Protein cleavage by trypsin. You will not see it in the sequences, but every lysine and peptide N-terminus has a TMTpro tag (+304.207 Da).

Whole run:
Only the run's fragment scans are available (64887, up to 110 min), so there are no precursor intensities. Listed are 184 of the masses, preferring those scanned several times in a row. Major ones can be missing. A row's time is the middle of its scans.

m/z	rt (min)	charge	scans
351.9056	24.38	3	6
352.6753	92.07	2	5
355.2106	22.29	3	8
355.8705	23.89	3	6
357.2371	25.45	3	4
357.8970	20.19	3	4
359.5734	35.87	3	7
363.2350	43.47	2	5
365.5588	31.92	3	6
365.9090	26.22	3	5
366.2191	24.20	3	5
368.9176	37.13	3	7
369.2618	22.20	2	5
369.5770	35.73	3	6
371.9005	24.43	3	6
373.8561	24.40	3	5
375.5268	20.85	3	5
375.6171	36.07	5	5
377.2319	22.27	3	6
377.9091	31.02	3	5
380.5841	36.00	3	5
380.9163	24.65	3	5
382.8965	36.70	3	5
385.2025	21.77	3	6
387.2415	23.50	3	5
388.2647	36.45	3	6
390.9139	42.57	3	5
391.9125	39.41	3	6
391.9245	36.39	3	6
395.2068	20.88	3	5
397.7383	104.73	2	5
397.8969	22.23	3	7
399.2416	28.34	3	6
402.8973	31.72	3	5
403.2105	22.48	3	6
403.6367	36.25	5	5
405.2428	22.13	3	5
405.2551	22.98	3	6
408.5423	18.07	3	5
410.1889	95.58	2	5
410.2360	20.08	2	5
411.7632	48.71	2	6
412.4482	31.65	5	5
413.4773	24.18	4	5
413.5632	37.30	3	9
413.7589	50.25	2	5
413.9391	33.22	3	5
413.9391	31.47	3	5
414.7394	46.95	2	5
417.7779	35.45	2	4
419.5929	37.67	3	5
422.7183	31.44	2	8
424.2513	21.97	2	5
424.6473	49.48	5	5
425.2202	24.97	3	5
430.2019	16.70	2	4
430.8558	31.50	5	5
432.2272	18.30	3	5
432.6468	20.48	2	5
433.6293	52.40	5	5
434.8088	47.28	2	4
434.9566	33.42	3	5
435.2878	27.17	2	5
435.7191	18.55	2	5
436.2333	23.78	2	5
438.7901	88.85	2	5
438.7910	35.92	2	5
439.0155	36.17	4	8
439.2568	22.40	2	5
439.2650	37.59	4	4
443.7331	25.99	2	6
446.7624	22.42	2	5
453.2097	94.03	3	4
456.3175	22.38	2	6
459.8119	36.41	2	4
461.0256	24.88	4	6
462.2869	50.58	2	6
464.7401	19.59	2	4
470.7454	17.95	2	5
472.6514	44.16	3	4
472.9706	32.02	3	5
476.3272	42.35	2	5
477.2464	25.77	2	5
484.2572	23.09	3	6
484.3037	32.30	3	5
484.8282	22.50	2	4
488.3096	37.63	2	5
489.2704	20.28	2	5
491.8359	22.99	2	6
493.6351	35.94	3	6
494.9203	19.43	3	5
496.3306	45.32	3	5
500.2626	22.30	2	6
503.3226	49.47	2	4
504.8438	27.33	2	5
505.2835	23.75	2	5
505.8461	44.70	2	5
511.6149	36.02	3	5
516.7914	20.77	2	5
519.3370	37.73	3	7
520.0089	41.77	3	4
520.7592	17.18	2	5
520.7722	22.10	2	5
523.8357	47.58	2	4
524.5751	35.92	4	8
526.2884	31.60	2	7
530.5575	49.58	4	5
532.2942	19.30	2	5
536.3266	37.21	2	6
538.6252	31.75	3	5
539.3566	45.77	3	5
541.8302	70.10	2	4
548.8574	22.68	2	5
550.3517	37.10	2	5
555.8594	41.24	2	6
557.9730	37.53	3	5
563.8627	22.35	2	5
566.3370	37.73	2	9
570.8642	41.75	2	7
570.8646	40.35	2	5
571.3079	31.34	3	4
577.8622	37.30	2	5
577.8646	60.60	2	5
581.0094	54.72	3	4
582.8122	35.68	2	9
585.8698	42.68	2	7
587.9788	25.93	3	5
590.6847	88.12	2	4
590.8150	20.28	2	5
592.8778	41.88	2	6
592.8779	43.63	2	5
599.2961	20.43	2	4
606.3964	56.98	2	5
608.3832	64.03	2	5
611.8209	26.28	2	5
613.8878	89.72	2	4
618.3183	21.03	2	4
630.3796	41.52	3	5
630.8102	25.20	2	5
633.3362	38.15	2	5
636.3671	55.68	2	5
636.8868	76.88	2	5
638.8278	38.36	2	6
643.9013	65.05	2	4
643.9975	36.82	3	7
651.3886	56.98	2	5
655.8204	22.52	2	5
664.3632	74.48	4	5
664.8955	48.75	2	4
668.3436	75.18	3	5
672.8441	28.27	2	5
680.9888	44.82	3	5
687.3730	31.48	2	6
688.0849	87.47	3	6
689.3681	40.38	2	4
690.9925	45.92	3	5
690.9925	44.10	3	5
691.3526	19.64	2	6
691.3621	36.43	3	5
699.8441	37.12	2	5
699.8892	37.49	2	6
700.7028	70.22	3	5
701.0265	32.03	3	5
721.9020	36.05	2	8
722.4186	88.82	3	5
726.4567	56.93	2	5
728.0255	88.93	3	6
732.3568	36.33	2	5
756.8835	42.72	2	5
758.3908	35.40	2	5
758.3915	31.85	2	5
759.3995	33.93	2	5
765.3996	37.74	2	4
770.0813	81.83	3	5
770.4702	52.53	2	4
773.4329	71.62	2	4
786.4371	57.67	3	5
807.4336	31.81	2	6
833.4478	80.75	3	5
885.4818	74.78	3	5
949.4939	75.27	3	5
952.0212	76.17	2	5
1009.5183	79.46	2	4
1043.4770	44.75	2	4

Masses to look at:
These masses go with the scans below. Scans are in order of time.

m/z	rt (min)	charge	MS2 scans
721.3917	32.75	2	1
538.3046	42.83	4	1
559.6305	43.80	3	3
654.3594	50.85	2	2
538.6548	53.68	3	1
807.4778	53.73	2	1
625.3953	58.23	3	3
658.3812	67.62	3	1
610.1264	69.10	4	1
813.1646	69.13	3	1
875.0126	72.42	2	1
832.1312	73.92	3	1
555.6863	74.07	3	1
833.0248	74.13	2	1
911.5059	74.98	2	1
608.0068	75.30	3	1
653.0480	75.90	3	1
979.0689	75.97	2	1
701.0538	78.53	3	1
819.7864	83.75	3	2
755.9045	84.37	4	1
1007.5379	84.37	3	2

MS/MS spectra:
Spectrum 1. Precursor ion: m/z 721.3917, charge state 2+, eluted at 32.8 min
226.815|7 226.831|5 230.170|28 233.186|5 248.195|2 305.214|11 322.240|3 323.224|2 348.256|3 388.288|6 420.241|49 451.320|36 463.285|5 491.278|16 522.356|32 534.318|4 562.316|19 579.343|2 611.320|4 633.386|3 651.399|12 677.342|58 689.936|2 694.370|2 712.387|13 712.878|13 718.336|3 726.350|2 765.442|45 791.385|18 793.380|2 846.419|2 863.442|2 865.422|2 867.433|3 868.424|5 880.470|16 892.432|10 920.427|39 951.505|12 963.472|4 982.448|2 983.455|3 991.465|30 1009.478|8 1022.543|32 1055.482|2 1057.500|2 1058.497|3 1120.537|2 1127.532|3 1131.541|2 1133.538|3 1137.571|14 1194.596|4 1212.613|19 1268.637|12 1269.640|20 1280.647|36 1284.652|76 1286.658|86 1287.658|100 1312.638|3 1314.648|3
Suggested sequence: DAADNEAK
Confidence: very high
Fragment assignments:
226.815|7(?) 226.831|5(?) 230.170|28(?) 233.186|5(?) 248.195|2(?) 305.214|11(cleaved tag) 322.240|3(?) 323.224|2(?) 348.256|3(?) 388.288|6(?) 420.241|49(b1) 451.320|36(y1) 463.285|5(a2) 491.278|16(b2) 522.356|32(y2) 534.318|4(a3) 562.316|19(b3) 579.343|2(?) 611.320|4(?) 633.386|3(y3-H2O) 651.399|12(y3) 677.342|58(b4) 689.936|2(?) 694.370|2(?) 712.387|13(p-H2O^2+) 712.878|13(p-NH3^2+) 718.336|3(?) 726.350|2(?) 765.442|45(y4) 791.385|18(b5) 793.380|2(?) 846.419|2(?) 863.442|2(y5-NH3) 865.422|2(?) 867.433|3(?) 868.424|5(?) 880.470|16(y5) 892.432|10(a6) 920.427|39(b6) 951.505|12(y6) 963.472|4(a7) 982.448|2(?) 983.455|3(?) 991.465|30(b7) 1009.478|8(?) 1022.543|32(y7) 1055.482|2(?) 1057.500|2(?) 1058.497|3(?) 1120.537|2(?) 1127.532|3(?) 1131.541|2(?) 1133.538|3(?) 1137.571|14(?) 1194.596|4(?) 1212.613|19(?) 1268.637|12(?) 1269.640|20(?) 1280.647|36(?) 1284.652|76(?) 1286.658|86(?) 1287.658|100(?) 1312.638|3(?) 1314.648|3(?)

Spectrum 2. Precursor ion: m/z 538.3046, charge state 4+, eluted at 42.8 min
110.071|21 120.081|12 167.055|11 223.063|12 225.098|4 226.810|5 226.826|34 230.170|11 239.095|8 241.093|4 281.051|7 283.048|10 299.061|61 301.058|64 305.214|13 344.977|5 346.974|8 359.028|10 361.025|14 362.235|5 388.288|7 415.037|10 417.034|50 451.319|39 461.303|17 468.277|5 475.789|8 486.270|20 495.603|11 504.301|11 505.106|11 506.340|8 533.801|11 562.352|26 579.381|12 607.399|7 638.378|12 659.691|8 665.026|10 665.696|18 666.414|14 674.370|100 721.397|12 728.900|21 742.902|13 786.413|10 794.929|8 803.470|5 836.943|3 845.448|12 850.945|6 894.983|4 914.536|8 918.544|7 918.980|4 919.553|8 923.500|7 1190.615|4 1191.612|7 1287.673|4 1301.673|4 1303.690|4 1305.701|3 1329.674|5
Suggested sequence: GVTFAARPQDHSQK
Confidence: very high
Fragment assignments:
110.071|21(immonium H) 120.081|12(immonium F) 167.055|11(?) 223.063|12(?) 225.098|4(?) 226.810|5(?) 226.826|34(?) 230.170|11(?) 239.095|8(?) 241.093|4(?) 281.051|7(?) 283.048|10(?) 299.061|61(?) 301.058|64(?) 305.214|13(cleaved tag) 344.977|5(?) 346.974|8(?) 359.028|10(?) 361.025|14(?) 362.235|5(b1) 388.288|7(?) 415.037|10(?) 417.034|50(?) 451.319|39(y1) 461.303|17(b2) 468.277|5(?) 475.789|8(?) 486.270|20(?) 495.603|11(b11^3+) 504.301|11(b7^2+) 505.106|11(?) 506.340|8(?) 533.801|11(p-H2O^4+) 562.352|26(b3) 579.381|12(y2) 607.399|7(?) 638.378|12(?) 659.691|8(?) 665.026|10(?) 665.696|18(?) 666.414|14(y3) 674.370|100(b10^2+) 721.397|12(y10^2+) 728.900|21(?) 742.902|13(b11^2+) 786.413|10(b12^2+) 794.929|8(y11^2+) 803.470|5(y4) 836.943|3(y12-NH3^2+) 845.448|12(y12^2+) 850.945|6(?) 894.983|4(y13^2+) 914.536|8(?) 918.544|7(?) 918.980|4(?) 919.553|8(?) 923.500|7(?) 1190.615|4(?) 1191.612|7(?) 1287.673|4(?) 1301.673|4(?) 1303.690|4(?) 1305.701|3(?) 1329.674|5(?)

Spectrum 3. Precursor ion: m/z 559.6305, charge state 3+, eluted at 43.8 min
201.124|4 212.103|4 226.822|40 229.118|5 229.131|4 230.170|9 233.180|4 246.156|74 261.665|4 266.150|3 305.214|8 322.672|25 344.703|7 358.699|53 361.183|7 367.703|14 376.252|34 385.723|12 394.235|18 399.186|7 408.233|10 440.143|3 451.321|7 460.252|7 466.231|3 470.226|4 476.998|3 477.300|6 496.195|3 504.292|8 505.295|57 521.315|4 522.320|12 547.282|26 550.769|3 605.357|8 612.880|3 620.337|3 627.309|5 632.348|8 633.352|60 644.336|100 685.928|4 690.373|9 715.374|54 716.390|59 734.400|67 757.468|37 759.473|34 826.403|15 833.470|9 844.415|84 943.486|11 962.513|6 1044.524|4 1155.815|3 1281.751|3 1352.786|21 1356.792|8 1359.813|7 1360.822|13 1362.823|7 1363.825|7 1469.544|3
Suggested sequence: AEQTVEAPSVDAR
Confidence: very high
Fragment assignments:
201.124|4(internal TV) 212.103|4(?) 226.822|40(?) 229.118|5(internal VE) 229.131|4(y2-NH3) 230.170|9(?) 233.180|4(?) 246.156|74(y2) 261.665|4(?) 266.150|3(?) 305.214|8(cleaved tag) 322.672|25(y6^2+) 344.703|7(?) 358.699|53(?) 361.183|7(y3) 367.703|14(?) 376.252|34(b1) 385.723|12(?) 394.235|18(?) 399.186|7(internal PSVD) 408.233|10(?) 440.143|3(?) 451.321|7(?) 460.252|7(y4) 466.231|3(?) 470.226|4(internal PSVDA) 476.998|3(?) 477.300|6(a2) 496.195|3(?) 504.292|8(?) 505.295|57(b2) 521.315|4(?) 522.320|12(?) 547.282|26(y5) 550.769|3(?) 605.357|8(a3) 612.880|3(?) 620.337|3(?) 627.309|5(y6-NH3) 632.348|8(?) 633.352|60(b3) 644.336|100(y6) 685.928|4(?) 690.373|9(?) 715.374|54(y7) 716.390|59(b4-H2O) 734.400|67(b4) 757.468|37(?) 759.473|34(?) 826.403|15(y8-H2O) 833.470|9(b5) 844.415|84(y8) 943.486|11(y9) 962.513|6(b6) 1044.524|4(y10) 1155.815|3(?) 1281.751|3(?) 1352.786|21(?) 1356.792|8(?) 1359.813|7(?) 1360.822|13(?) 1362.823|7(?) 1363.825|7(?) 1469.544|3(?)

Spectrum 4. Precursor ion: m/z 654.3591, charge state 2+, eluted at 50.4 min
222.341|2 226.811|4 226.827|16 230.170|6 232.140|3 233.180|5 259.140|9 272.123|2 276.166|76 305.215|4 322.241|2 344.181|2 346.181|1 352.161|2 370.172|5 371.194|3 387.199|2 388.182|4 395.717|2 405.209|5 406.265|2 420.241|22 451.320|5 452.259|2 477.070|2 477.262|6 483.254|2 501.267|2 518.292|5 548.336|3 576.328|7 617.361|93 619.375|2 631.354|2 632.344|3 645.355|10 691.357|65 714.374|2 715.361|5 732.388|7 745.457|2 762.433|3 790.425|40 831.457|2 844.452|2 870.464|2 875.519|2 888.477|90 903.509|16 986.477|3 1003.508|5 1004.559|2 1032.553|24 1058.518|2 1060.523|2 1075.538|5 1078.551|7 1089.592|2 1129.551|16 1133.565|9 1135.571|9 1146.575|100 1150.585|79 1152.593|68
Suggested sequence: DGVDVIETR
Confidence: very high
Fragment assignments:
222.341|2(?) 226.811|4(?) 226.827|16(?) 230.170|6(?) 232.140|3(?) 233.180|5(?) 259.140|9(y2-NH3) 272.123|2(internal GVD) 276.166|76(y2) 305.215|4(cleaved tag) 322.241|2(?) 344.181|2(internal IET) 346.181|1(?) 352.161|2(?) 370.172|5(?) 371.194|3(internal GVDV) 387.199|2(y3-H2O) 388.182|4(y3-NH3) 395.717|2(?) 405.209|5(y3) 406.265|2(?) 420.241|22(b1) 451.320|5(?) 452.259|2(?) 477.070|2(?) 477.262|6(b2) 483.254|2(?) 501.267|2(y4-NH3) 518.292|5(y4) 548.336|3(a3) 576.328|7(b3) 617.361|93(y5) 619.375|2(?) 631.354|2(?) 632.344|3(?) 645.355|10(p-H2O^2+) 691.357|65(b4) 714.374|2(y6-H2O) 715.361|5(y6-NH3) 732.388|7(y6) 745.457|2(?) 762.433|3(a5) 790.425|40(b5) 831.457|2(y7) 844.452|2(?) 870.464|2(y8-H2O) 875.519|2(a6) 888.477|90(y8) 903.509|16(b6) 986.477|3(?) 1003.508|5(?) 1004.559|2(a7) 1032.553|24(b7) 1058.518|2(?) 1060.523|2(?) 1075.538|5(?) 1078.551|7(?) 1089.592|2(?) 1129.551|16(?) 1133.565|9(?) 1135.571|9(?) 1146.575|100(?) 1150.585|79(?) 1152.593|68(?)

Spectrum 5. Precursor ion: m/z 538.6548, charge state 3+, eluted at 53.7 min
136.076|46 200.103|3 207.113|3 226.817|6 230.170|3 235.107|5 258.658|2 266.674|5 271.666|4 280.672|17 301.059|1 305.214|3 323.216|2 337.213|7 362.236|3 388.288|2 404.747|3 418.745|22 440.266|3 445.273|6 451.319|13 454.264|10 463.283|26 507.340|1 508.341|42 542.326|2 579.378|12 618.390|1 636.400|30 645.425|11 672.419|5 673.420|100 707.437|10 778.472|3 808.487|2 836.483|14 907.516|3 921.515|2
Suggested sequence: GTPIYAAGAGK
Confidence: very high
Fragment assignments:
136.076|46(immonium Y) 200.103|3(internal AAG) 207.113|3(internal YA-CO) 226.817|6(?) 230.170|3(?) 235.107|5(internal YA) 258.658|2(?) 266.674|5(?) 271.666|4(?) 280.672|17(?) 301.059|1(?) 305.214|3(cleaved tag) 323.216|2(?) 337.213|7(?) 362.236|3(b1) 388.288|2(?) 404.747|3(?) 418.745|22(?) 440.266|3(?) 445.273|6(b2-H2O) 451.319|13(y1) 454.264|10(?) 463.283|26(b2) 507.340|1(?) 508.341|42(y2) 542.326|2(b3-H2O) 579.378|12(y3) 618.390|1(y4-H2O) 636.400|30(y4) 645.425|11(a4) 672.419|5(?) 673.420|100(b4) 707.437|10(y5) 778.472|3(y6) 808.487|2(a5) 836.483|14(b5) 907.516|3(b6) 921.515|2(?)

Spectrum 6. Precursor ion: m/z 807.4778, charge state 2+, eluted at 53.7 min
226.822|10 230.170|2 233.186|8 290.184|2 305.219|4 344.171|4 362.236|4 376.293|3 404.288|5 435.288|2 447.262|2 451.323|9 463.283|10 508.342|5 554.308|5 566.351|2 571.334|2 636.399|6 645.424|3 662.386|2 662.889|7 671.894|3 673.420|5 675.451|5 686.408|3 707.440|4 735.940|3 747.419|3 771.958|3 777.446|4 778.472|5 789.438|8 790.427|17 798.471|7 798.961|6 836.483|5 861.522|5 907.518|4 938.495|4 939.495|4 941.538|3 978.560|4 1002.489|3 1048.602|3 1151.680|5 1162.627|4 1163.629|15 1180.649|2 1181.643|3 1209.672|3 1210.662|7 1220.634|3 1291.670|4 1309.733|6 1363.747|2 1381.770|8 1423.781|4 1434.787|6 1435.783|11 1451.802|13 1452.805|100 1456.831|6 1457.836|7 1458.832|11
The same neutral mass as scan 5, in a different charge state and at about the same time. Recurring here: that scan's b4, b5, b6, y1, y2, y4, y5 and y6.
Suggested sequence: GTPIYAAGAGK
Confidence: very high
Fragment assignments:
226.822|10(?) 230.170|2(?) 233.186|8(?) 290.184|2(?) 305.219|4(?) 344.171|4(?) 362.236|4(b1) 376.293|3(?) 404.288|5(?) 435.288|2(a2) 447.262|2(?) 451.323|9(y1) 463.283|10(b2) 508.342|5(y2) 554.308|5(?) 566.351|2(?) 571.334|2(?) 636.399|6(y4) 645.424|3(a4) 662.386|2(?) 662.889|7(?) 671.894|3(?) 673.420|5(b4) 675.451|5(?) 686.408|3(?) 707.440|4(y5) 735.940|3(?) 747.419|3(?) 771.958|3(?) 777.446|4(?) 778.472|5(y6) 789.438|8(?) 790.427|17(?) 798.471|7(p-H2O^2+) 798.961|6(p-NH3^2+) 836.483|5(b5) 861.522|5(?) 907.518|4(b6) 938.495|4(?) 939.495|4(?) 941.538|3(y7) 978.560|4(b7) 1002.489|3(?) 1048.602|3(?) 1151.680|5(y9) 1162.627|4(?) 1163.629|15(b10) 1180.649|2(?) 1181.643|3(?) 1209.672|3(?) 1210.662|7(?) 1220.634|3(?) 1291.670|4(?) 1309.733|6(?) 1363.747|2(?) 1381.770|8(?) 1423.781|4(?) 1434.787|6(?) 1435.783|11(?) 1451.802|13(?) 1452.805|100(?) 1456.831|6(?) 1457.836|7(?) 1458.832|11(?)

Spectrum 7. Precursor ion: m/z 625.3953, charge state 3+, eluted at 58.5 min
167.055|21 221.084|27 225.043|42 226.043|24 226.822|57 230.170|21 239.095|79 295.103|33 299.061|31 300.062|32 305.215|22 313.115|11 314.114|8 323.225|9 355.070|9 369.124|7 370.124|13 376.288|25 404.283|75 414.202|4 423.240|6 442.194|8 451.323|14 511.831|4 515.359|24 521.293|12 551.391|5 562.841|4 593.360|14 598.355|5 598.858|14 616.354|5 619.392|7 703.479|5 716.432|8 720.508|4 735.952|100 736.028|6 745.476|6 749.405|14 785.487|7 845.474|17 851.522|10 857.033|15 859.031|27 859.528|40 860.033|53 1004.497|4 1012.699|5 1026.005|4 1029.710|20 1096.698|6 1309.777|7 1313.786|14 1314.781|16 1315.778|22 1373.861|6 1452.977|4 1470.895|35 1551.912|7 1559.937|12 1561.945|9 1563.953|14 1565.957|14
Suggested sequence: VPTNEPVIIKR
Confidence: very high
Fragment assignments:
167.055|21(?) 221.084|27(?) 225.043|42(?) 226.043|24(?) 226.822|57(?) 230.170|21(?) 239.095|79(?) 295.103|33(?) 299.061|31(?) 300.062|32(?) 305.215|22(cleaved tag) 313.115|11(?) 314.114|8(?) 323.225|9(?) 355.070|9(?) 369.124|7(?) 370.124|13(?) 376.288|25(a1) 404.283|75(b1) 414.202|4(?) 423.240|6(?) 442.194|8(internal PTNE) 451.323|14(?) 511.831|4(?) 515.359|24(y6^2+) 521.293|12(?) 551.391|5(?) 562.841|4(?) 593.360|14(?) 598.355|5(?) 598.858|14(?) 616.354|5(?) 619.392|7(p-H2O^3+) 703.479|5(y3-NH3) 716.432|8(b4) 720.508|4(y3) 735.952|100(y10^2+) 736.028|6(?) 745.476|6(?) 749.405|14(?) 785.487|7(?) 845.474|17(b5) 851.522|10(?) 857.033|15(?) 859.031|27(?) 859.528|40(?) 860.033|53(?) 1004.497|4(?) 1012.699|5(?) 1026.005|4(?) 1029.710|20(y6) 1096.698|6(?) 1309.777|7(?) 1313.786|14(?) 1314.781|16(?) 1315.778|22(?) 1373.861|6(?) 1452.977|4(?) 1470.895|35(y10) 1551.912|7(?) 1559.937|12(?) 1561.945|9(?) 1563.953|14(?) 1565.957|14(?)

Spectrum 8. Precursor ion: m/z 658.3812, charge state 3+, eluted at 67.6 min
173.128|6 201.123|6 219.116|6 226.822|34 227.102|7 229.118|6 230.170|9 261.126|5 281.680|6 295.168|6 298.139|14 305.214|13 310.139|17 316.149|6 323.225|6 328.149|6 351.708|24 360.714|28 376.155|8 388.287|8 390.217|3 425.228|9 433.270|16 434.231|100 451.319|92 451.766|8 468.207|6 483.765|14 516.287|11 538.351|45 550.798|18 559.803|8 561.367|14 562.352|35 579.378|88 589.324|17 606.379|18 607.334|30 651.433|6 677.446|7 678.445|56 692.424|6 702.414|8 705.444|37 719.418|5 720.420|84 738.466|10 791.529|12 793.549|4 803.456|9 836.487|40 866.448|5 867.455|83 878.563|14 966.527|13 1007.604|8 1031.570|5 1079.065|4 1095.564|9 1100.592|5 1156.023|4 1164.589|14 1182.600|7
Suggested sequence: QSSLM[Oxidation]VESLVQK
Confidence: very high
Fragment assignments:
173.128|6(internal SL-CO) 201.123|6(internal SL) 219.116|6(?) 226.822|34(?) 227.102|7(?) 229.118|6(internal VE) 230.170|9(?) 261.126|5(internal LM[Oxidation]) 281.680|6(y2-NH3^2+) 295.168|6(?) 298.139|14(internal VES-H2O) 305.214|13(cleaved tag) 310.139|17(?) 316.149|6(internal VES) 323.225|6(?) 328.149|6(?) 351.708|24(?) 360.714|28(?) 376.155|8(internal M[Oxidation]VE) 388.287|8(?) 390.217|3(?) 425.228|9(?) 433.270|16(b1) 434.231|100(?) 451.319|92(y1) 451.766|8(?) 468.207|6(?) 483.765|14(?) 516.287|11(?) 538.351|45(?) 550.798|18(?) 559.803|8(?) 561.367|14(y2-H2O) 562.352|35(y2-NH3) 579.378|88(y2) 589.324|17(b3-H2O) 606.379|18(?) 607.334|30(b3) 651.433|6(?) 677.446|7(?) 678.445|56(y3) 692.424|6(a4) 702.414|8(b4-H2O) 705.444|37(?) 719.418|5(?) 720.420|84(b4) 738.466|10(?) 791.529|12(y4) 793.549|4(?) 803.456|9(b5-CH4SO) 836.487|40(?) 866.448|5(?) 867.455|83(b5) 878.563|14(y5) 966.527|13(b6) 1007.604|8(y6) 1031.570|5(b7-CH4SO) 1079.065|4(?) 1095.564|9(b7) 1100.592|5(?) 1156.023|4(?) 1164.589|14(b8-H2O) 1182.600|7(b8)

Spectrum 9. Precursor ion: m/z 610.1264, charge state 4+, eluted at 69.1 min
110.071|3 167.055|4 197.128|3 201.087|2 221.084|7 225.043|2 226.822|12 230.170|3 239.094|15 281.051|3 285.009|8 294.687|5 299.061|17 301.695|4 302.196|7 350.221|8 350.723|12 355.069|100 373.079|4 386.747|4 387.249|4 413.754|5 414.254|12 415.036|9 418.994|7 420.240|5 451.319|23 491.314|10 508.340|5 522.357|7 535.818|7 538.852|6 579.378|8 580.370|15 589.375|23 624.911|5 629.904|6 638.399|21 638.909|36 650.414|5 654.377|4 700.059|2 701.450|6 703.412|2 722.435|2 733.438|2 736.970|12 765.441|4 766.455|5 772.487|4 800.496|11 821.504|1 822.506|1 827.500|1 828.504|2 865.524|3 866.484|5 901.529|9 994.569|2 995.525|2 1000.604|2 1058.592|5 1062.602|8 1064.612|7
Suggested sequence: KPEITVPVVTDAQK
Confidence: very high
Fragment assignments:
110.071|3(?) 167.055|4(?) 197.128|3(?) 201.087|2(?) 221.084|7(?) 225.043|2(?) 226.822|12(?) 230.170|3(?) 239.094|15(?) 281.051|3(?) 285.009|8(?) 294.687|5(?) 299.061|17(?) 301.695|4(?) 302.196|7(?) 350.221|8(?) 350.723|12(?) 355.069|100(?) 373.079|4(?) 386.747|4(?) 387.249|4(?) 413.754|5(?) 414.254|12(?) 415.036|9(?) 418.994|7(?) 420.240|5(?) 451.319|23(y1) 491.314|10(?) 508.340|5(?) 522.357|7(?) 535.818|7(?) 538.852|6(b4^2+) 579.378|8(y2) 580.370|15(b5-H2O^2+) 589.375|23(b5^2+) 624.911|5(?) 629.904|6(b6-H2O^2+) 638.399|21(?) 638.909|36(b6^2+) 650.414|5(y3) 654.377|4(?) 700.059|2(?) 701.450|6(?) 703.412|2(?) 722.435|2(?) 733.438|2(?) 736.970|12(b8^2+) 765.441|4(y4) 766.455|5(?) 772.487|4(?) 800.496|11(?) 821.504|1(?) 822.506|1(?) 827.500|1(?) 828.504|2(?) 865.524|3(?) 866.484|5(y5) 901.529|9(?) 994.569|2(?) 995.525|2(?) 1000.604|2(?) 1058.592|5(?) 1062.602|8(?) 1064.612|7(?)

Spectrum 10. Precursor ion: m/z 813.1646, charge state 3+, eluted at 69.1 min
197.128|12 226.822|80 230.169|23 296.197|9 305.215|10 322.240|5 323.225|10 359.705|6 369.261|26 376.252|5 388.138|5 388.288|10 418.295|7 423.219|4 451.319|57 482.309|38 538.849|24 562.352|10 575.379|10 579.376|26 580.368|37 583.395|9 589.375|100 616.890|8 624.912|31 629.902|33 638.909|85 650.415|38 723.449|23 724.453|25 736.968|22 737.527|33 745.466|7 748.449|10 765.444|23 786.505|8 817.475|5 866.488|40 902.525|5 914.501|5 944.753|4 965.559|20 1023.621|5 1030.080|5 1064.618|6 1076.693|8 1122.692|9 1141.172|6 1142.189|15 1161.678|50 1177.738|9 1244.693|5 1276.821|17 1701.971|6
Same neutral mass as scan 9, in a different charge state and at about the same time. Recurring here: that scan's b5^2+, b6^2+, b8^2+, y1, y2, y3, y4 and y5.
Suggested sequence: KPEITVPVVTDAQK
Confidence: very high
Fragment assignments:
197.128|12(internal VP) 226.822|80(?) 230.169|23(?) 296.197|9(internal VPV) 305.215|10(cleaved tag) 322.240|5(?) 323.225|10(?) 359.705|6(?) 369.261|26(b1^2+) 376.252|5(?) 388.138|5(?) 388.288|10(?) 418.295|7(?) 423.219|4(?) 451.319|57(y1) 482.309|38(b3^2+) 538.849|24(b4^2+) 562.352|10(y2-NH3) 575.379|10(?) 579.376|26(y2) 580.368|37(b5-H2O^2+) 583.395|9(?) 589.375|100(b5^2+) 616.890|8(?) 624.912|31(?) 629.902|33(b6-H2O^2+) 638.909|85(b6^2+) 650.415|38(y3) 723.449|23(?) 724.453|25(?) 736.968|22(b8^2+) 737.527|33(?) 745.466|7(?) 748.449|10(?) 765.444|23(y4) 786.505|8(b9^2+) 817.475|5(?) 866.488|40(y5) 902.525|5(?) 914.501|5(?) 944.753|4(?) 965.559|20(y6) 1023.621|5(?) 1030.080|5(?) 1064.618|6(y7) 1076.693|8(b4) 1122.692|9(?) 1141.172|6(?) 1142.189|15(?) 1161.678|50(y8) 1177.738|9(b5) 1244.693|5(?) 1276.821|17(b6) 1701.971|6(?)

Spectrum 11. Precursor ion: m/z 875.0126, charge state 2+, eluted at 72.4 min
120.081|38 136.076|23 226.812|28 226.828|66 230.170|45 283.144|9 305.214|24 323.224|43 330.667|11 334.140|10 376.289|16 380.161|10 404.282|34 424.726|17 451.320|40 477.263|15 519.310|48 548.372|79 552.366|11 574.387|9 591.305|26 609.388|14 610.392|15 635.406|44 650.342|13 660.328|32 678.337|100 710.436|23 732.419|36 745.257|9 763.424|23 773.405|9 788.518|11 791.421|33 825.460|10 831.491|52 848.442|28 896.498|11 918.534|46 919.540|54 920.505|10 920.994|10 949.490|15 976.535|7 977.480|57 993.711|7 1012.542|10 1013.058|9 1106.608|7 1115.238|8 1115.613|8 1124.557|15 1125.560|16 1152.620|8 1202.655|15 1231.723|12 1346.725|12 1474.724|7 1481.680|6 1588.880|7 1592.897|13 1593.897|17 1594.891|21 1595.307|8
Suggested sequence: VN[Deamidated]GGVVPWSPK
Confidence: very high
Fragment assignments:
120.081|38(?) 136.076|23(?) 226.812|28(?) 226.828|66(?) 230.170|45(?) 283.144|9(?) 305.214|24(cleaved tag) 323.224|43(?) 330.667|11(?) 334.140|10(?) 376.289|16(a1) 380.161|10(?) 404.282|34(b1) 424.726|17(?) 451.320|40(y1) 477.263|15(?) 519.310|48(b2) 548.372|79(y2) 552.366|11(?) 574.387|9(?) 591.305|26(?) 609.388|14(?) 610.392|15(?) 635.406|44(y3) 650.342|13(?) 660.328|32(?) 678.337|100(?) 710.436|23(?) 732.419|36(b5) 745.257|9(?) 763.424|23(?) 773.405|9(?) 788.518|11(?) 791.421|33(?) 825.460|10(?) 831.491|52(b6) 848.442|28(?) 896.498|11(?) 918.534|46(y5) 919.540|54(?) 920.505|10(?) 920.994|10(?) 949.490|15(?) 976.535|7(?) 977.480|57(?) 993.711|7(?) 1012.542|10(?) 1013.058|9(?) 1106.608|7(?) 1115.238|8(?) 1115.613|8(?) 1124.557|15(?) 1125.560|16(?) 1152.620|8(?) 1202.655|15(?) 1231.723|12(?) 1346.725|12(?) 1474.724|7(?) 1481.680|6(?) 1588.880|7(?) 1592.897|13(?) 1593.897|17(?) 1594.891|21(?) 1595.307|8(?)

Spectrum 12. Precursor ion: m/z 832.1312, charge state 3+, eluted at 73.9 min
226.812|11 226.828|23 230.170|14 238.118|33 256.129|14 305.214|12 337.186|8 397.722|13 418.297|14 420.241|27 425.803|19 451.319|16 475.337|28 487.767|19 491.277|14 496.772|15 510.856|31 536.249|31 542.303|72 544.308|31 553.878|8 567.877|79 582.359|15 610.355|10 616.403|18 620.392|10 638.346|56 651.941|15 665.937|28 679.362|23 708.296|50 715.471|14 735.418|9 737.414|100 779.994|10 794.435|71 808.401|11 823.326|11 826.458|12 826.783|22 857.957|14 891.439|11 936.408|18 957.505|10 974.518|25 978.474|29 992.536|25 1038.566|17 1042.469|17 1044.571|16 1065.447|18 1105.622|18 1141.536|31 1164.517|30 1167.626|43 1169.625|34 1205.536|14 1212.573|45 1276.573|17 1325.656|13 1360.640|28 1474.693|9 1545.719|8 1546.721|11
Suggested sequence: IKVANPVVELDGDEMTR
Confidence: very high
Fragment assignments:
226.812|11(?) 226.828|23(?) 230.170|14(?) 238.118|33(?) 256.129|14(?) 305.214|12(cleaved tag) 337.186|8(?) 397.722|13(?) 418.297|14(b1) 420.241|27(?) 425.803|19(b2^2+) 451.319|16(?) 475.337|28(b3^2+) 487.767|19(?) 491.277|14(?) 496.772|15(?) 510.856|31(b4^2+) 536.249|31(y4) 542.303|72(?) 544.308|31(?) 553.878|8(?) 567.877|79(b5^2+) 582.359|15(?) 610.355|10(?) 616.403|18(b6^2+) 620.392|10(?) 638.346|56(?) 651.941|15(?) 665.937|28(b7^2+) 679.362|23(?) 708.296|50(y6) 715.471|14(b8^2+) 735.418|9(?) 737.414|100(?) 779.994|10(b9^2+) 794.435|71(?) 808.401|11(?) 823.326|11(y7) 826.458|12(p-NH3^3+) 826.783|22(?) 857.957|14(?) 891.439|11(?) 936.408|18(y8) 957.505|10(?) 974.518|25(?) 978.474|29(?) 992.536|25(?) 1038.566|17(?) 1042.469|17(?) 1044.571|16(?) 1065.447|18(y9) 1105.622|18(?) 1141.536|31(?) 1164.517|30(y10) 1167.626|43(?) 1169.625|34(?) 1205.536|14(?) 1212.573|45(?) 1276.573|17(?) 1325.656|13(?) 1360.640|28(y12) 1474.693|9(y13) 1545.719|8(y14) 1546.721|11(y14 isotope)
Apparently also in the isolation window: DAFVGPTLIAYSM[Oxidation]EHPGAAAR (3+, m/z 832.09): b2 491.277, y6 542.303, b3 638.346, y7 679.362, b4 737.414, b5 794.435, y8 808.401, b7 992.536, y10 1042.469, b8 1105.622, y11 1205.536, y12 1276.573

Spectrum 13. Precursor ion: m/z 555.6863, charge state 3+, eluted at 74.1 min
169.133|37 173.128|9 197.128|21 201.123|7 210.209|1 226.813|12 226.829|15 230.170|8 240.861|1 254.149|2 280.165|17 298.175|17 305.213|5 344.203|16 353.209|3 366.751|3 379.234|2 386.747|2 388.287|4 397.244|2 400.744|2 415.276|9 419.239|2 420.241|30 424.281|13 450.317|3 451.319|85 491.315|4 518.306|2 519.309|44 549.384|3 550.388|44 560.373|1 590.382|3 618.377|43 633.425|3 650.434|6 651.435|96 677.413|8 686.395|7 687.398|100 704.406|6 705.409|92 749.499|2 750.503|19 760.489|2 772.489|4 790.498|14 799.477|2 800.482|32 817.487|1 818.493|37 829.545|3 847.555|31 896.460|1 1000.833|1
Suggested sequence: DVVSIPVTVK
Confidence: very high
Fragment assignments:
169.133|37(internal PV-CO) 173.128|9(internal SI-CO) 197.128|21(internal PV) 201.123|7(internal SI) 210.209|1(?) 226.813|12(?) 226.829|15(?) 230.170|8(?) 240.861|1(?) 254.149|2(?) 280.165|17(internal SIP-H2O) 298.175|17(internal SIP) 305.213|5(cleaved tag) 344.203|16(?) 353.209|3(?) 366.751|3(y4-H2O^2+) 379.234|2(?) 386.747|2(?) 388.287|4(?) 397.244|2(internal VSIP) 400.744|2(?) 415.276|9(y5-H2O^2+) 419.239|2(?) 420.241|30(b1) 424.281|13(y5^2+) 450.317|3(?) 451.319|85(y1) 491.315|4(a2) 518.306|2(?) 519.309|44(b2) 549.384|3(?) 550.388|44(y2) 560.373|1(?) 590.382|3(a3) 618.377|43(b3) 633.425|3(y3-H2O) 650.434|6(?) 651.435|96(y3) 677.413|8(a4) 686.395|7(?) 687.398|100(b4-H2O) 704.406|6(?) 705.409|92(b4) 749.499|2(?) 750.503|19(y4) 760.489|2(?) 772.489|4(?) 790.498|14(a5) 799.477|2(?) 800.482|32(b5-H2O) 817.487|1(?) 818.493|37(b5) 829.545|3(y5-H2O) 847.555|31(y5) 896.460|1(?) 1000.833|1(?)

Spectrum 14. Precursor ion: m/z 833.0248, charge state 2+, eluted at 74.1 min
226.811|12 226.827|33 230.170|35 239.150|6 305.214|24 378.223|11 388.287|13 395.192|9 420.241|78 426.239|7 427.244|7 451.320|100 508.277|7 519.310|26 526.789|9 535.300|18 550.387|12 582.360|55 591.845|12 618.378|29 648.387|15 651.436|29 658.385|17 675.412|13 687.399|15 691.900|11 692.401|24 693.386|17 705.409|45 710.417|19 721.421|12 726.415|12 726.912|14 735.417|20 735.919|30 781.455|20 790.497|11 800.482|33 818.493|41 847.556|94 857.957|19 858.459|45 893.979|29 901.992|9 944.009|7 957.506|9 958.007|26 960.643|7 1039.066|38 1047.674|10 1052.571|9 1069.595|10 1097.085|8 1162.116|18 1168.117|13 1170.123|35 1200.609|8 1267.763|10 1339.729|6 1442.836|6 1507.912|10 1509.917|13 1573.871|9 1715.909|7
Same neutral mass as scan 13, at another charge and at about the same time. Recurring here: that scan's b2, b3, b4, b5, y1, y2, y3 and y5.
Suggested sequence: DVVSIPVTVK
Confidence: very high
Fragment assignments:
226.811|12(?) 226.827|33(?) 230.170|35(?) 239.150|6(?) 305.214|24(cleaved tag) 378.223|11(?) 388.287|13(?) 395.192|9(?) 420.241|78(b1) 426.239|7(?) 427.244|7(?) 451.320|100(y1) 508.277|7(?) 519.310|26(b2) 526.789|9(?) 535.300|18(?) 550.387|12(y2) 582.360|55(?) 591.845|12(?) 618.378|29(b3) 648.387|15(?) 651.436|29(y3) 658.385|17(?) 675.412|13(?) 687.399|15(b4-H2O) 691.900|11(?) 692.401|24(?) 693.386|17(?) 705.409|45(b4) 710.417|19(?) 721.421|12(?) 726.415|12(?) 726.912|14(?) 735.417|20(?) 735.919|30(?) 781.455|20(?) 790.497|11(a5) 800.482|33(b5-H2O) 818.493|41(b5) 847.556|94(y5) 857.957|19(?) 858.459|45(?) 893.979|29(?) 901.992|9(?) 944.009|7(?) 957.506|9(?) 958.007|26(?) 960.643|7(y6) 1039.066|38(?) 1047.674|10(y7) 1052.571|9(?) 1069.595|10(?) 1097.085|8(?) 1162.116|18(?) 1168.117|13(?) 1170.123|35(?) 1200.609|8(?) 1267.763|10(?) 1339.729|6(?) 1442.836|6(?) 1507.912|10(?) 1509.917|13(?) 1573.871|9(?) 1715.909|7(?)
Apparently also in the isolation window: DVRPPAELISSMNAQMK (3+, m/z 832.46): y2 582.360, b3 675.412, y3 710.417, y4 781.455, b7 1069.595, y8 1200.609

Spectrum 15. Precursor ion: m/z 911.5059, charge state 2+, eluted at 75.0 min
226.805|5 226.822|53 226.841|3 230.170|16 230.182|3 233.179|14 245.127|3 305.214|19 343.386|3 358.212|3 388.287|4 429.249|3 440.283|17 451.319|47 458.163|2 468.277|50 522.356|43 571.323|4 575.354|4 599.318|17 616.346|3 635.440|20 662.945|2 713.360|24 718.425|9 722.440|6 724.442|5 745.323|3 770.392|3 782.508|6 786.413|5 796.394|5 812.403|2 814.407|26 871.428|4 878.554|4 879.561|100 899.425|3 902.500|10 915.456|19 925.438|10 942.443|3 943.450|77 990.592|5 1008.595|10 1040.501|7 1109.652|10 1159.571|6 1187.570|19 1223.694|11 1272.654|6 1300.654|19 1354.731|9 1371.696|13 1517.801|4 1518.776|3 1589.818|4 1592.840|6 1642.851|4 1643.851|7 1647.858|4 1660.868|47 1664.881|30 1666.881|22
Suggested sequence: YMNTEPFLAK
Confidence: very high
Fragment assignments:
226.805|5(?) 226.822|53(?) 226.841|3(?) 230.170|16(?) 230.182|3(?) 233.179|14(?) 245.127|3(internal PF) 305.214|19(cleaved tag) 343.386|3(?) 358.212|3(internal PFL) 388.287|4(?) 429.249|3(internal PFLA) 440.283|17(y5^2+) 451.319|47(y1) 458.163|2(?) 468.277|50(b1) 522.356|43(y2) 571.323|4(a2) 575.354|4(?) 599.318|17(b2) 616.346|3(?) 635.440|20(y3) 662.945|2(?) 713.360|24(b3) 718.425|9(?) 722.440|6(?) 724.442|5(?) 745.323|3(?) 770.392|3(?) 782.508|6(y4) 786.413|5(a4) 796.394|5(b4-H2O) 812.403|2(?) 814.407|26(b4) 871.428|4(?) 878.554|4(?) 879.561|100(y5) 899.425|3(?) 902.500|10(p-H2O^2+) 915.456|19(a5) 925.438|10(b5-H2O) 942.443|3(?) 943.450|77(b5) 990.592|5(y6-H2O) 1008.595|10(y6) 1040.501|7(b6) 1109.652|10(y7) 1159.571|6(a7) 1187.570|19(b7) 1223.694|11(y8) 1272.654|6(a8) 1300.654|19(b8) 1354.731|9(y9) 1371.696|13(b9) 1517.801|4(?) 1518.776|3(?) 1589.818|4(?) 1592.840|6(?) 1642.851|4(?) 1643.851|7(?) 1647.858|4(?) 1660.868|47(?) 1664.881|30(?) 1666.881|22(?)

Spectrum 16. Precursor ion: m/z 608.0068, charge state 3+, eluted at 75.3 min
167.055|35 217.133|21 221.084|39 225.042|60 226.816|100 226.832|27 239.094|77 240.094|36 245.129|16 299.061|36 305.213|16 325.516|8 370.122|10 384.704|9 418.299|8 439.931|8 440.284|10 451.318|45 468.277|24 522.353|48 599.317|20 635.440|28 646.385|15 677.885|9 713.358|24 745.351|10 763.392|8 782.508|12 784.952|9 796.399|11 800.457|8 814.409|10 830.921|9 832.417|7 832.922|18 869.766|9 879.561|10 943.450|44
The same neutral mass as scan 15, in a different charge state and at about the same time. The peaks in common include that scan's b4, b5, y1, y2, y3, y4, y5 and y5^2+.
Suggested sequence: YMNTEPFLAK
Confidence: very high
Fragment assignments:
167.055|35(?) 217.133|21(?) 221.084|39(?) 225.042|60(?) 226.816|100(?) 226.832|27(?) 239.094|77(?) 240.094|36(?) 245.129|16(?) 299.061|36(?) 305.213|16(cleaved tag) 325.516|8(?) 370.122|10(?) 384.704|9(?) 418.299|8(?) 439.931|8(?) 440.284|10(y5^2+) 451.318|45(y1) 468.277|24(b1) 522.353|48(y2) 599.317|20(b2) 635.440|28(y3) 646.385|15(?) 677.885|9(?) 713.358|24(b3) 745.351|10(?) 763.392|8(?) 782.508|12(y4) 784.952|9(?) 796.399|11(b4-H2O) 800.457|8(?) 814.409|10(b4) 830.921|9(?) 832.417|7(?) 832.922|18(?) 869.766|9(?) 879.561|10(y5) 943.450|44(b5)

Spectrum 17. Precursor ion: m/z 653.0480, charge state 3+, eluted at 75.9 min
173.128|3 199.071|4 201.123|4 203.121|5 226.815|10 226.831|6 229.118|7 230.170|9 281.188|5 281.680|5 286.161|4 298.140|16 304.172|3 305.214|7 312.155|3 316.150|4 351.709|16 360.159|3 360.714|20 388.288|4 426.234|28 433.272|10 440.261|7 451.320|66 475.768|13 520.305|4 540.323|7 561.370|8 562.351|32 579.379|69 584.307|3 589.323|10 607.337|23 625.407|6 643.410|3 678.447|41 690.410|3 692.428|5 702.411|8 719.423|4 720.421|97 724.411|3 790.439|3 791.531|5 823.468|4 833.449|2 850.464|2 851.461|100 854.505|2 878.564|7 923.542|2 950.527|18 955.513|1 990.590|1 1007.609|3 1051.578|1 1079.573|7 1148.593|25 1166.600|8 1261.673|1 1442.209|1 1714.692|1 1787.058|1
Relative to scan 8, this peptide measures about 16.00 Da lighter. Recurring here: that scan's b3, b4, y1, y2, y3, y4, y5 and y6. Moved by the same mass: scan 8's b5 to 851.461, b6 to 950.527, b7 to 1079.573, b8 to 1166.600.
Suggested sequence: QSSLMVESLVQK
Confidence: very high
Fragment assignments:
173.128|3(internal SL-CO) 199.071|4(?) 201.123|4(internal SL) 203.121|5(?) 226.815|10(?) 226.831|6(?) 229.118|7(internal VE) 230.170|9(?) 281.188|5(?) 281.680|5(y2-NH3^2+) 286.161|4(?) 298.140|16(internal VES-H2O) 304.172|3(?) 305.214|7(cleaved tag) 312.155|3(?) 316.150|4(internal VES) 351.709|16(?) 360.159|3(internal MVE) 360.714|20(?) 388.288|4(?) 426.234|28(?) 433.272|10(b1) 440.261|7(?) 451.320|66(y1) 475.768|13(?) 520.305|4(b2) 540.323|7(?) 561.370|8(y2-H2O) 562.351|32(y2-NH3) 579.379|69(y2) 584.307|3(?) 589.323|10(b3-H2O) 607.337|23(b3) 625.407|6(?) 643.410|3(?) 678.447|41(y3) 690.410|3(?) 692.428|5(a4) 702.411|8(b4-H2O) 719.423|4(y10^2+) 720.421|97(b4) 724.411|3(?) 790.439|3(?) 791.531|5(y4) 823.468|4(a5) 833.449|2(b5-H2O) 850.464|2(?) 851.461|100(b5) 854.505|2(?) 878.564|7(y5) 923.542|2(?) 950.527|18(b6) 955.513|1(?) 990.590|1(?) 1007.609|3(y6) 1051.578|1(a7) 1079.573|7(b7) 1148.593|25(b8-H2O) 1166.600|8(b8) 1261.673|1(b9-H2O) 1442.209|1(?) 1714.692|1(?) 1787.058|1(?)

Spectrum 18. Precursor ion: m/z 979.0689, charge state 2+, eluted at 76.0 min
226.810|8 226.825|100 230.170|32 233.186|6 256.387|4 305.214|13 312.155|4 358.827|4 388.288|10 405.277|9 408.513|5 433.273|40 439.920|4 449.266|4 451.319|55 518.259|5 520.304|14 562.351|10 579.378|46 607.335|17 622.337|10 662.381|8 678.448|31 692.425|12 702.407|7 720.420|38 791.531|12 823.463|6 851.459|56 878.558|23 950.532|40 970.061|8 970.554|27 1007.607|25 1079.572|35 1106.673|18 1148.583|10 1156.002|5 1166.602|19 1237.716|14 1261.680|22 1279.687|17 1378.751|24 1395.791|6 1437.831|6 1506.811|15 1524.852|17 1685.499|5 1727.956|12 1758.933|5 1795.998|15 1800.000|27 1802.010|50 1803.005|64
Same neutral mass as scan 17, at another charge and at about the same time. The peaks in common include that scan's b7, b8, y1, y2, y3, y4, y5 and y6.
Suggested sequence: QSSLMVESLVQK
Confidence: very high
Fragment assignments:
226.810|8(?) 226.825|100(?) 230.170|32(?) 233.186|6(?) 256.387|4(?) 305.214|13(cleaved tag) 312.155|4(?) 358.827|4(?) 388.288|10(?) 405.277|9(a1) 408.513|5(?) 433.273|40(b1) 439.920|4(?) 449.266|4(?) 451.319|55(y1) 518.259|5(?) 520.304|14(b2) 562.351|10(y2-NH3) 579.378|46(y2) 607.335|17(b3) 622.337|10(?) 662.381|8(?) 678.448|31(y3) 692.425|12(a4) 702.407|7(b4-H2O) 720.420|38(b4) 791.531|12(y4) 823.463|6(a5) 851.459|56(b5) 878.558|23(y5) 950.532|40(b6) 970.061|8(p-H2O^2+) 970.554|27(p-NH3^2+) 1007.607|25(y6) 1079.572|35(b7) 1106.673|18(y7) 1148.583|10(b8-H2O) 1156.002|5(?) 1166.602|19(b8) 1237.716|14(y8) 1261.680|22(b9-H2O) 1279.687|17(b9) 1378.751|24(b10) 1395.791|6(?) 1437.831|6(y10) 1506.811|15(b11) 1524.852|17(y11) 1685.499|5(?) 1727.956|12(?) 1758.933|5(?) 1795.998|15(?) 1800.000|27(?) 1802.010|50(?) 1803.005|64(?)

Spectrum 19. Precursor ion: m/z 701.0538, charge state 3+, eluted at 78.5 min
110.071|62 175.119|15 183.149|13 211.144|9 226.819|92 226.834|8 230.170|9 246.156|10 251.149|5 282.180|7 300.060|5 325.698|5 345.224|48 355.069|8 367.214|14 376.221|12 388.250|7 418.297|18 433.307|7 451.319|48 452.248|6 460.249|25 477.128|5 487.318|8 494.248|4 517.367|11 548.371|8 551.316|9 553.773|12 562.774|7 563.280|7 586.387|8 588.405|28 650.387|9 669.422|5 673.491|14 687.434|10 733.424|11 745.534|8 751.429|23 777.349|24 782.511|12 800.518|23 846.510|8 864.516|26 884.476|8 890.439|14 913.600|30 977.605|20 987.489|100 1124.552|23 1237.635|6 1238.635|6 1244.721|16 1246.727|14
Suggested sequence: M[Oxidation]VVTLIHPIAMDDGLR
Confidence: very high
Fragment assignments:
110.071|62(immonium H) 175.119|15(y1) 183.149|13(internal PI-CO) 211.144|9(internal PI) 226.819|92(?) 226.834|8(?) 230.170|9(?) 246.156|10(?) 251.149|5(internal IH) 282.180|7(internal PIA) 300.060|5(?) 325.698|5(?) 345.224|48(y3) 355.069|8(?) 367.214|14(?) 376.221|12(?) 388.250|7(?) 418.297|18(?) 433.307|7(?) 451.319|48(?) 452.248|6(b1) 460.249|25(y4) 477.128|5(?) 487.318|8(b2-CH4SO) 494.248|4(y9^2+) 517.367|11(?) 548.371|8(?) 551.316|9(b2) 553.773|12(y10-H2O^2+) 562.774|7(y10^2+) 563.280|7(y10^2+ isotope) 586.387|8(b3-CH4SO) 588.405|28(?) 650.387|9(b3) 669.422|5(?) 673.491|14(?) 687.434|10(b4-CH4SO) 733.424|11(b4-H2O) 745.534|8(?) 751.429|23(b4) 777.349|24(y7) 782.511|12(?) 800.518|23(b5-CH4SO) 846.510|8(b5-H2O) 864.516|26(b5) 884.476|8(?) 890.439|14(y8) 913.600|30(b6-CH4SO) 977.605|20(b6) 987.489|100(y9) 1124.552|23(y10) 1237.635|6(y11) 1238.635|6(y11 isotope) 1244.721|16(?) 1246.727|14(?)

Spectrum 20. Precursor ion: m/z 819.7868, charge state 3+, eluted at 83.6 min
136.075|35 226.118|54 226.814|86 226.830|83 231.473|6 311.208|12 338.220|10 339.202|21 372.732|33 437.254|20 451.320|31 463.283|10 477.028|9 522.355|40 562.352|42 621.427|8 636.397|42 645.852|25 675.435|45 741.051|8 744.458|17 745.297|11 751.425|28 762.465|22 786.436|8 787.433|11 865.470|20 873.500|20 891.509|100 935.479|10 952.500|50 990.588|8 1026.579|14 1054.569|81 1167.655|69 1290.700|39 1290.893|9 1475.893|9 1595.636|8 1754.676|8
Suggested sequence: ASVLSEYLPQISNN[Deamidated]NAK
Confidence: high
Fragment assignments:
136.075|35(immonium Y) 226.118|54(internal PQ) 226.814|86(?) 226.830|83(?) 231.473|6(?) 311.208|12(?) 338.220|10(?) 339.202|21(internal LPQ) 372.732|33(?) 437.254|20(?) 451.320|31(y1) 463.283|10(b2) 477.028|9(?) 522.355|40(y2) 562.352|42(b3) 621.427|8(?) 636.397|42(y3) 645.852|25(y9^2+) 675.435|45(b4) 741.051|8(?) 744.458|17(b5-H2O) 745.297|11(?) 751.425|28(y4) 762.465|22(b5) 786.436|8(?) 787.433|11(?) 865.470|20(y5) 873.500|20(b6-H2O) 891.509|100(b6) 935.479|10(y6-NH3) 952.500|50(y6) 990.588|8(?) 1026.579|14(a7) 1054.569|81(b7) 1167.655|69(b8) 1290.700|39(y9) 1290.893|9(?) 1475.893|9(?) 1595.636|8(?) 1754.676|8(?)

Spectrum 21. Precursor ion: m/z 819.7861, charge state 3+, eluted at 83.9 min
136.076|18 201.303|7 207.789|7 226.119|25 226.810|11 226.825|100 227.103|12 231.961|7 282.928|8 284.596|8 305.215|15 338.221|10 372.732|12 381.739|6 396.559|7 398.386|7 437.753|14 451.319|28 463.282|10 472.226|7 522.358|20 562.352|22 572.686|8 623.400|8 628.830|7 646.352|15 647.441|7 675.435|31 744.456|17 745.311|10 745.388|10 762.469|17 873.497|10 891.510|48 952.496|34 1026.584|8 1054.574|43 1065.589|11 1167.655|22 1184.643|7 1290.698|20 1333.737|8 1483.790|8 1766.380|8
Suggested sequence: ASVLSEYLPQISNNN[Deamidated]AK
Confidence: low
Not ruled out: ASVLSEYLPQISNN[Deamidated]NAK - very low; ASVLSEYLPQISN[Deamidated]NNAK - very low
The peaks do not settle the modification site.
Fragment assignments, assuming the first:
136.076|18(immonium Y) 201.303|7(?) 207.789|7(?) 226.119|25(internal PQ) 226.810|11(?) 226.825|100(?) 227.103|12(?) 231.961|7(?) 282.928|8(?) 284.596|8(?) 305.215|15(cleaved tag) 338.221|10(?) 372.732|12(?) 381.739|6(?) 396.559|7(?) 398.386|7(?) 437.753|14(?) 451.319|28(y1) 463.282|10(b2) 472.226|7(?) 522.358|20(y2) 562.352|22(b3) 572.686|8(?) 623.400|8(?) 628.830|7(?) 646.352|15(?) 647.441|7(a4) 675.435|31(b4) 744.456|17(b5-H2O) 745.311|10(?) 745.388|10(?) 762.469|17(b5) 873.497|10(b6-H2O) 891.510|48(b6) 952.496|34(y6) 1026.584|8(a7) 1054.574|43(b7) 1065.589|11(y7) 1167.655|22(b8) 1184.643|7(?) 1290.698|20(y9) 1333.737|8(?) 1483.790|8(?) 1766.380|8(?)

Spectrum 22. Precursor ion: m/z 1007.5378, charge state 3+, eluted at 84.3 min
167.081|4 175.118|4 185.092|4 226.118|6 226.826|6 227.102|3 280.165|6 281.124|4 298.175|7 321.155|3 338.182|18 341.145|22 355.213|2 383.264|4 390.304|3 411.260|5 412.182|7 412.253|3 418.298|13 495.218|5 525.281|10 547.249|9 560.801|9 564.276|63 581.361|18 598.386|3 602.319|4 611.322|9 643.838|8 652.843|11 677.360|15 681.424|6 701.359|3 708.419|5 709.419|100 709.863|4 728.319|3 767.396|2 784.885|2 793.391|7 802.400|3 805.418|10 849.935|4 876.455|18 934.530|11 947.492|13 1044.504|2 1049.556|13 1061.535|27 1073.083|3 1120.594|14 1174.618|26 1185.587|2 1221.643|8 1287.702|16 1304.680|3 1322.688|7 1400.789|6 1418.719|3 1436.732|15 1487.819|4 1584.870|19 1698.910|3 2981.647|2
Suggested sequence: LYQPQDATTNPSLILNAAQIPEYR
Confidence: very high
Fragment assignments:
167.081|4(internal PS-H2O) 175.118|4(y1) 185.092|4(internal PS) 226.118|6(internal QP) 226.826|6(?) 227.102|3(internal PE) 280.165|6(internal PSL-H2O) 281.124|4(?) 298.175|7(internal PSL) 321.155|3(y2-NH3) 338.182|18(y2) 341.145|22(internal PQD) 355.213|2(?) 383.264|4(?) 390.304|3(a1) 411.260|5(internal PSLI) 412.182|7(internal PQDA) 412.253|3(internal ILNA) 418.298|13(b1) 495.218|5(?) 525.281|10(?) 547.249|9(y4-NH3) 560.801|9(?) 564.276|63(y4) 581.361|18(b2) 598.386|3(?) 602.319|4(?) 611.322|9(?) 643.838|8(?) 652.843|11(?) 677.360|15(y5) 681.424|6(a3) 701.359|3(?) 708.419|5(?) 709.419|100(b3) 709.863|4(?) 728.319|3(?) 767.396|2(?) 784.885|2(?) 793.391|7(?) 802.400|3(?) 805.418|10(y6) 849.935|4(?) 876.455|18(y7) 934.530|11(b5) 947.492|13(y8) 1044.504|2(y9-NH3) 1049.556|13(b6) 1061.535|27(y9) 1073.083|3(?) 1120.594|14(b7) 1174.618|26(y10) 1185.587|2(?) 1221.643|8(b8) 1287.702|16(y11) 1304.680|3(b9-H2O) 1322.688|7(b9) 1400.789|6(y12) 1418.719|3(b10-H2O) 1436.732|15(b10) 1487.819|4(y13) 1584.870|19(y14) 1698.910|3(y15) 2981.647|2(?)

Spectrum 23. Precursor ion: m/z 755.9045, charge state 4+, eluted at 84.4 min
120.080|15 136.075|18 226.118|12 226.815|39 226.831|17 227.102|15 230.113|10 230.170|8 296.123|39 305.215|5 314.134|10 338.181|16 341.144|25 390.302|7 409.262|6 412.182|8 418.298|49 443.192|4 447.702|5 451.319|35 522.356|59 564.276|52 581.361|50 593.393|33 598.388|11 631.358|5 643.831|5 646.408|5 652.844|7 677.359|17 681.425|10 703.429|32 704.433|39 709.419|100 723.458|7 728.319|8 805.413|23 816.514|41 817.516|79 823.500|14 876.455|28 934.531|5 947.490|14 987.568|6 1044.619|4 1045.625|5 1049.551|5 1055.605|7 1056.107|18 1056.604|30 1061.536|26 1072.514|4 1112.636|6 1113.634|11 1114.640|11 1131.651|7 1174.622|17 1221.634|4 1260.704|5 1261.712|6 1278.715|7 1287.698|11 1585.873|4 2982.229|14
Same neutral mass as scan 22, in a different charge state and at about the same time. Recurring here: scan 22's y4, y5, y6, y7, y8, y9, y10 and y11.
Suggested sequence: LYQPQDATTNPSLILNAAQIPEYR
Confidence: very high
Fragment assignments:
120.080|15(?) 136.075|18(immonium Y) 226.118|12(?) 226.815|39(?) 226.831|17(?) 227.102|15(?) 230.113|10(?) 230.170|8(?) 296.123|39(?) 305.215|5(cleaved tag) 314.134|10(?) 338.181|16(y2) 341.144|25(internal PQD) 390.302|7(a1) 409.262|6(?) 412.182|8(internal PQDA) 418.298|49(b1) 443.192|4(?) 447.702|5(?) 451.319|35(?) 522.356|59(?) 564.276|52(y4) 581.361|50(b2) 593.393|33(?) 598.388|11(?) 631.358|5(?) 643.831|5(?) 646.408|5(?) 652.844|7(?) 677.359|17(y5) 681.425|10(a3) 703.429|32(?) 704.433|39(?) 709.419|100(b3) 723.458|7(?) 728.319|8(?) 805.413|23(y6) 816.514|41(?) 817.516|79(?) 823.500|14(?) 876.455|28(y7) 934.531|5(b5) 947.490|14(y8) 987.568|6(?) 1044.619|4(?) 1045.625|5(?) 1049.551|5(b6) 1055.605|7(?) 1056.107|18(?) 1056.604|30(?) 1061.536|26(y9) 1072.514|4(?) 1112.636|6(?) 1113.634|11(?) 1114.640|11(?) 1131.651|7(?) 1174.622|17(y10) 1221.634|4(b8) 1260.704|5(?) 1261.712|6(?) 1278.715|7(?) 1287.698|11(y11) 1585.873|4(?) 2982.229|14(?)

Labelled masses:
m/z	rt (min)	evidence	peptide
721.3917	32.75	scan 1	DAADNEAK
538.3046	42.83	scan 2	GVTFAARPQDHSQK
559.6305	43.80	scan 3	AEQTVEAPSVDAR
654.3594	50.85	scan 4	DGVDVIETR
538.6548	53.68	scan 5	GTPIYAAGAGK
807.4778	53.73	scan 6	GTPIYAAGAGK
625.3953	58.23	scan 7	VPTNEPVIIKR
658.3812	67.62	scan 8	QSSLM[Oxidation]VESLVQK
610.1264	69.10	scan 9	KPEITVPVVTDAQK
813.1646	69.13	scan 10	KPEITVPVVTDAQK
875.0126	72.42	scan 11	VN[Deamidated]GGVVPWSPK
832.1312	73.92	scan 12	IKVANPVVELDGDEMTR
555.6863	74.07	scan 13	DVVSIPVTVK
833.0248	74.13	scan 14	DVVSIPVTVK
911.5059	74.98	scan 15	YMNTEPFLAK
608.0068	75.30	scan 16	YMNTEPFLAK
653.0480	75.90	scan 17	QSSLMVESLVQK
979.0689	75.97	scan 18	QSSLMVESLVQK
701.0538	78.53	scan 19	M[Oxidation]VVTLIHPIAMDDGLR
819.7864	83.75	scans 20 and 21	ASVLSEYLPQISNN[Deamidated]NAK
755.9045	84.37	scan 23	LYQPQDATTNPSLILNAAQIPEYR
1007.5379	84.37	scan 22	LYQPQDATTNPSLILNAAQIPEYR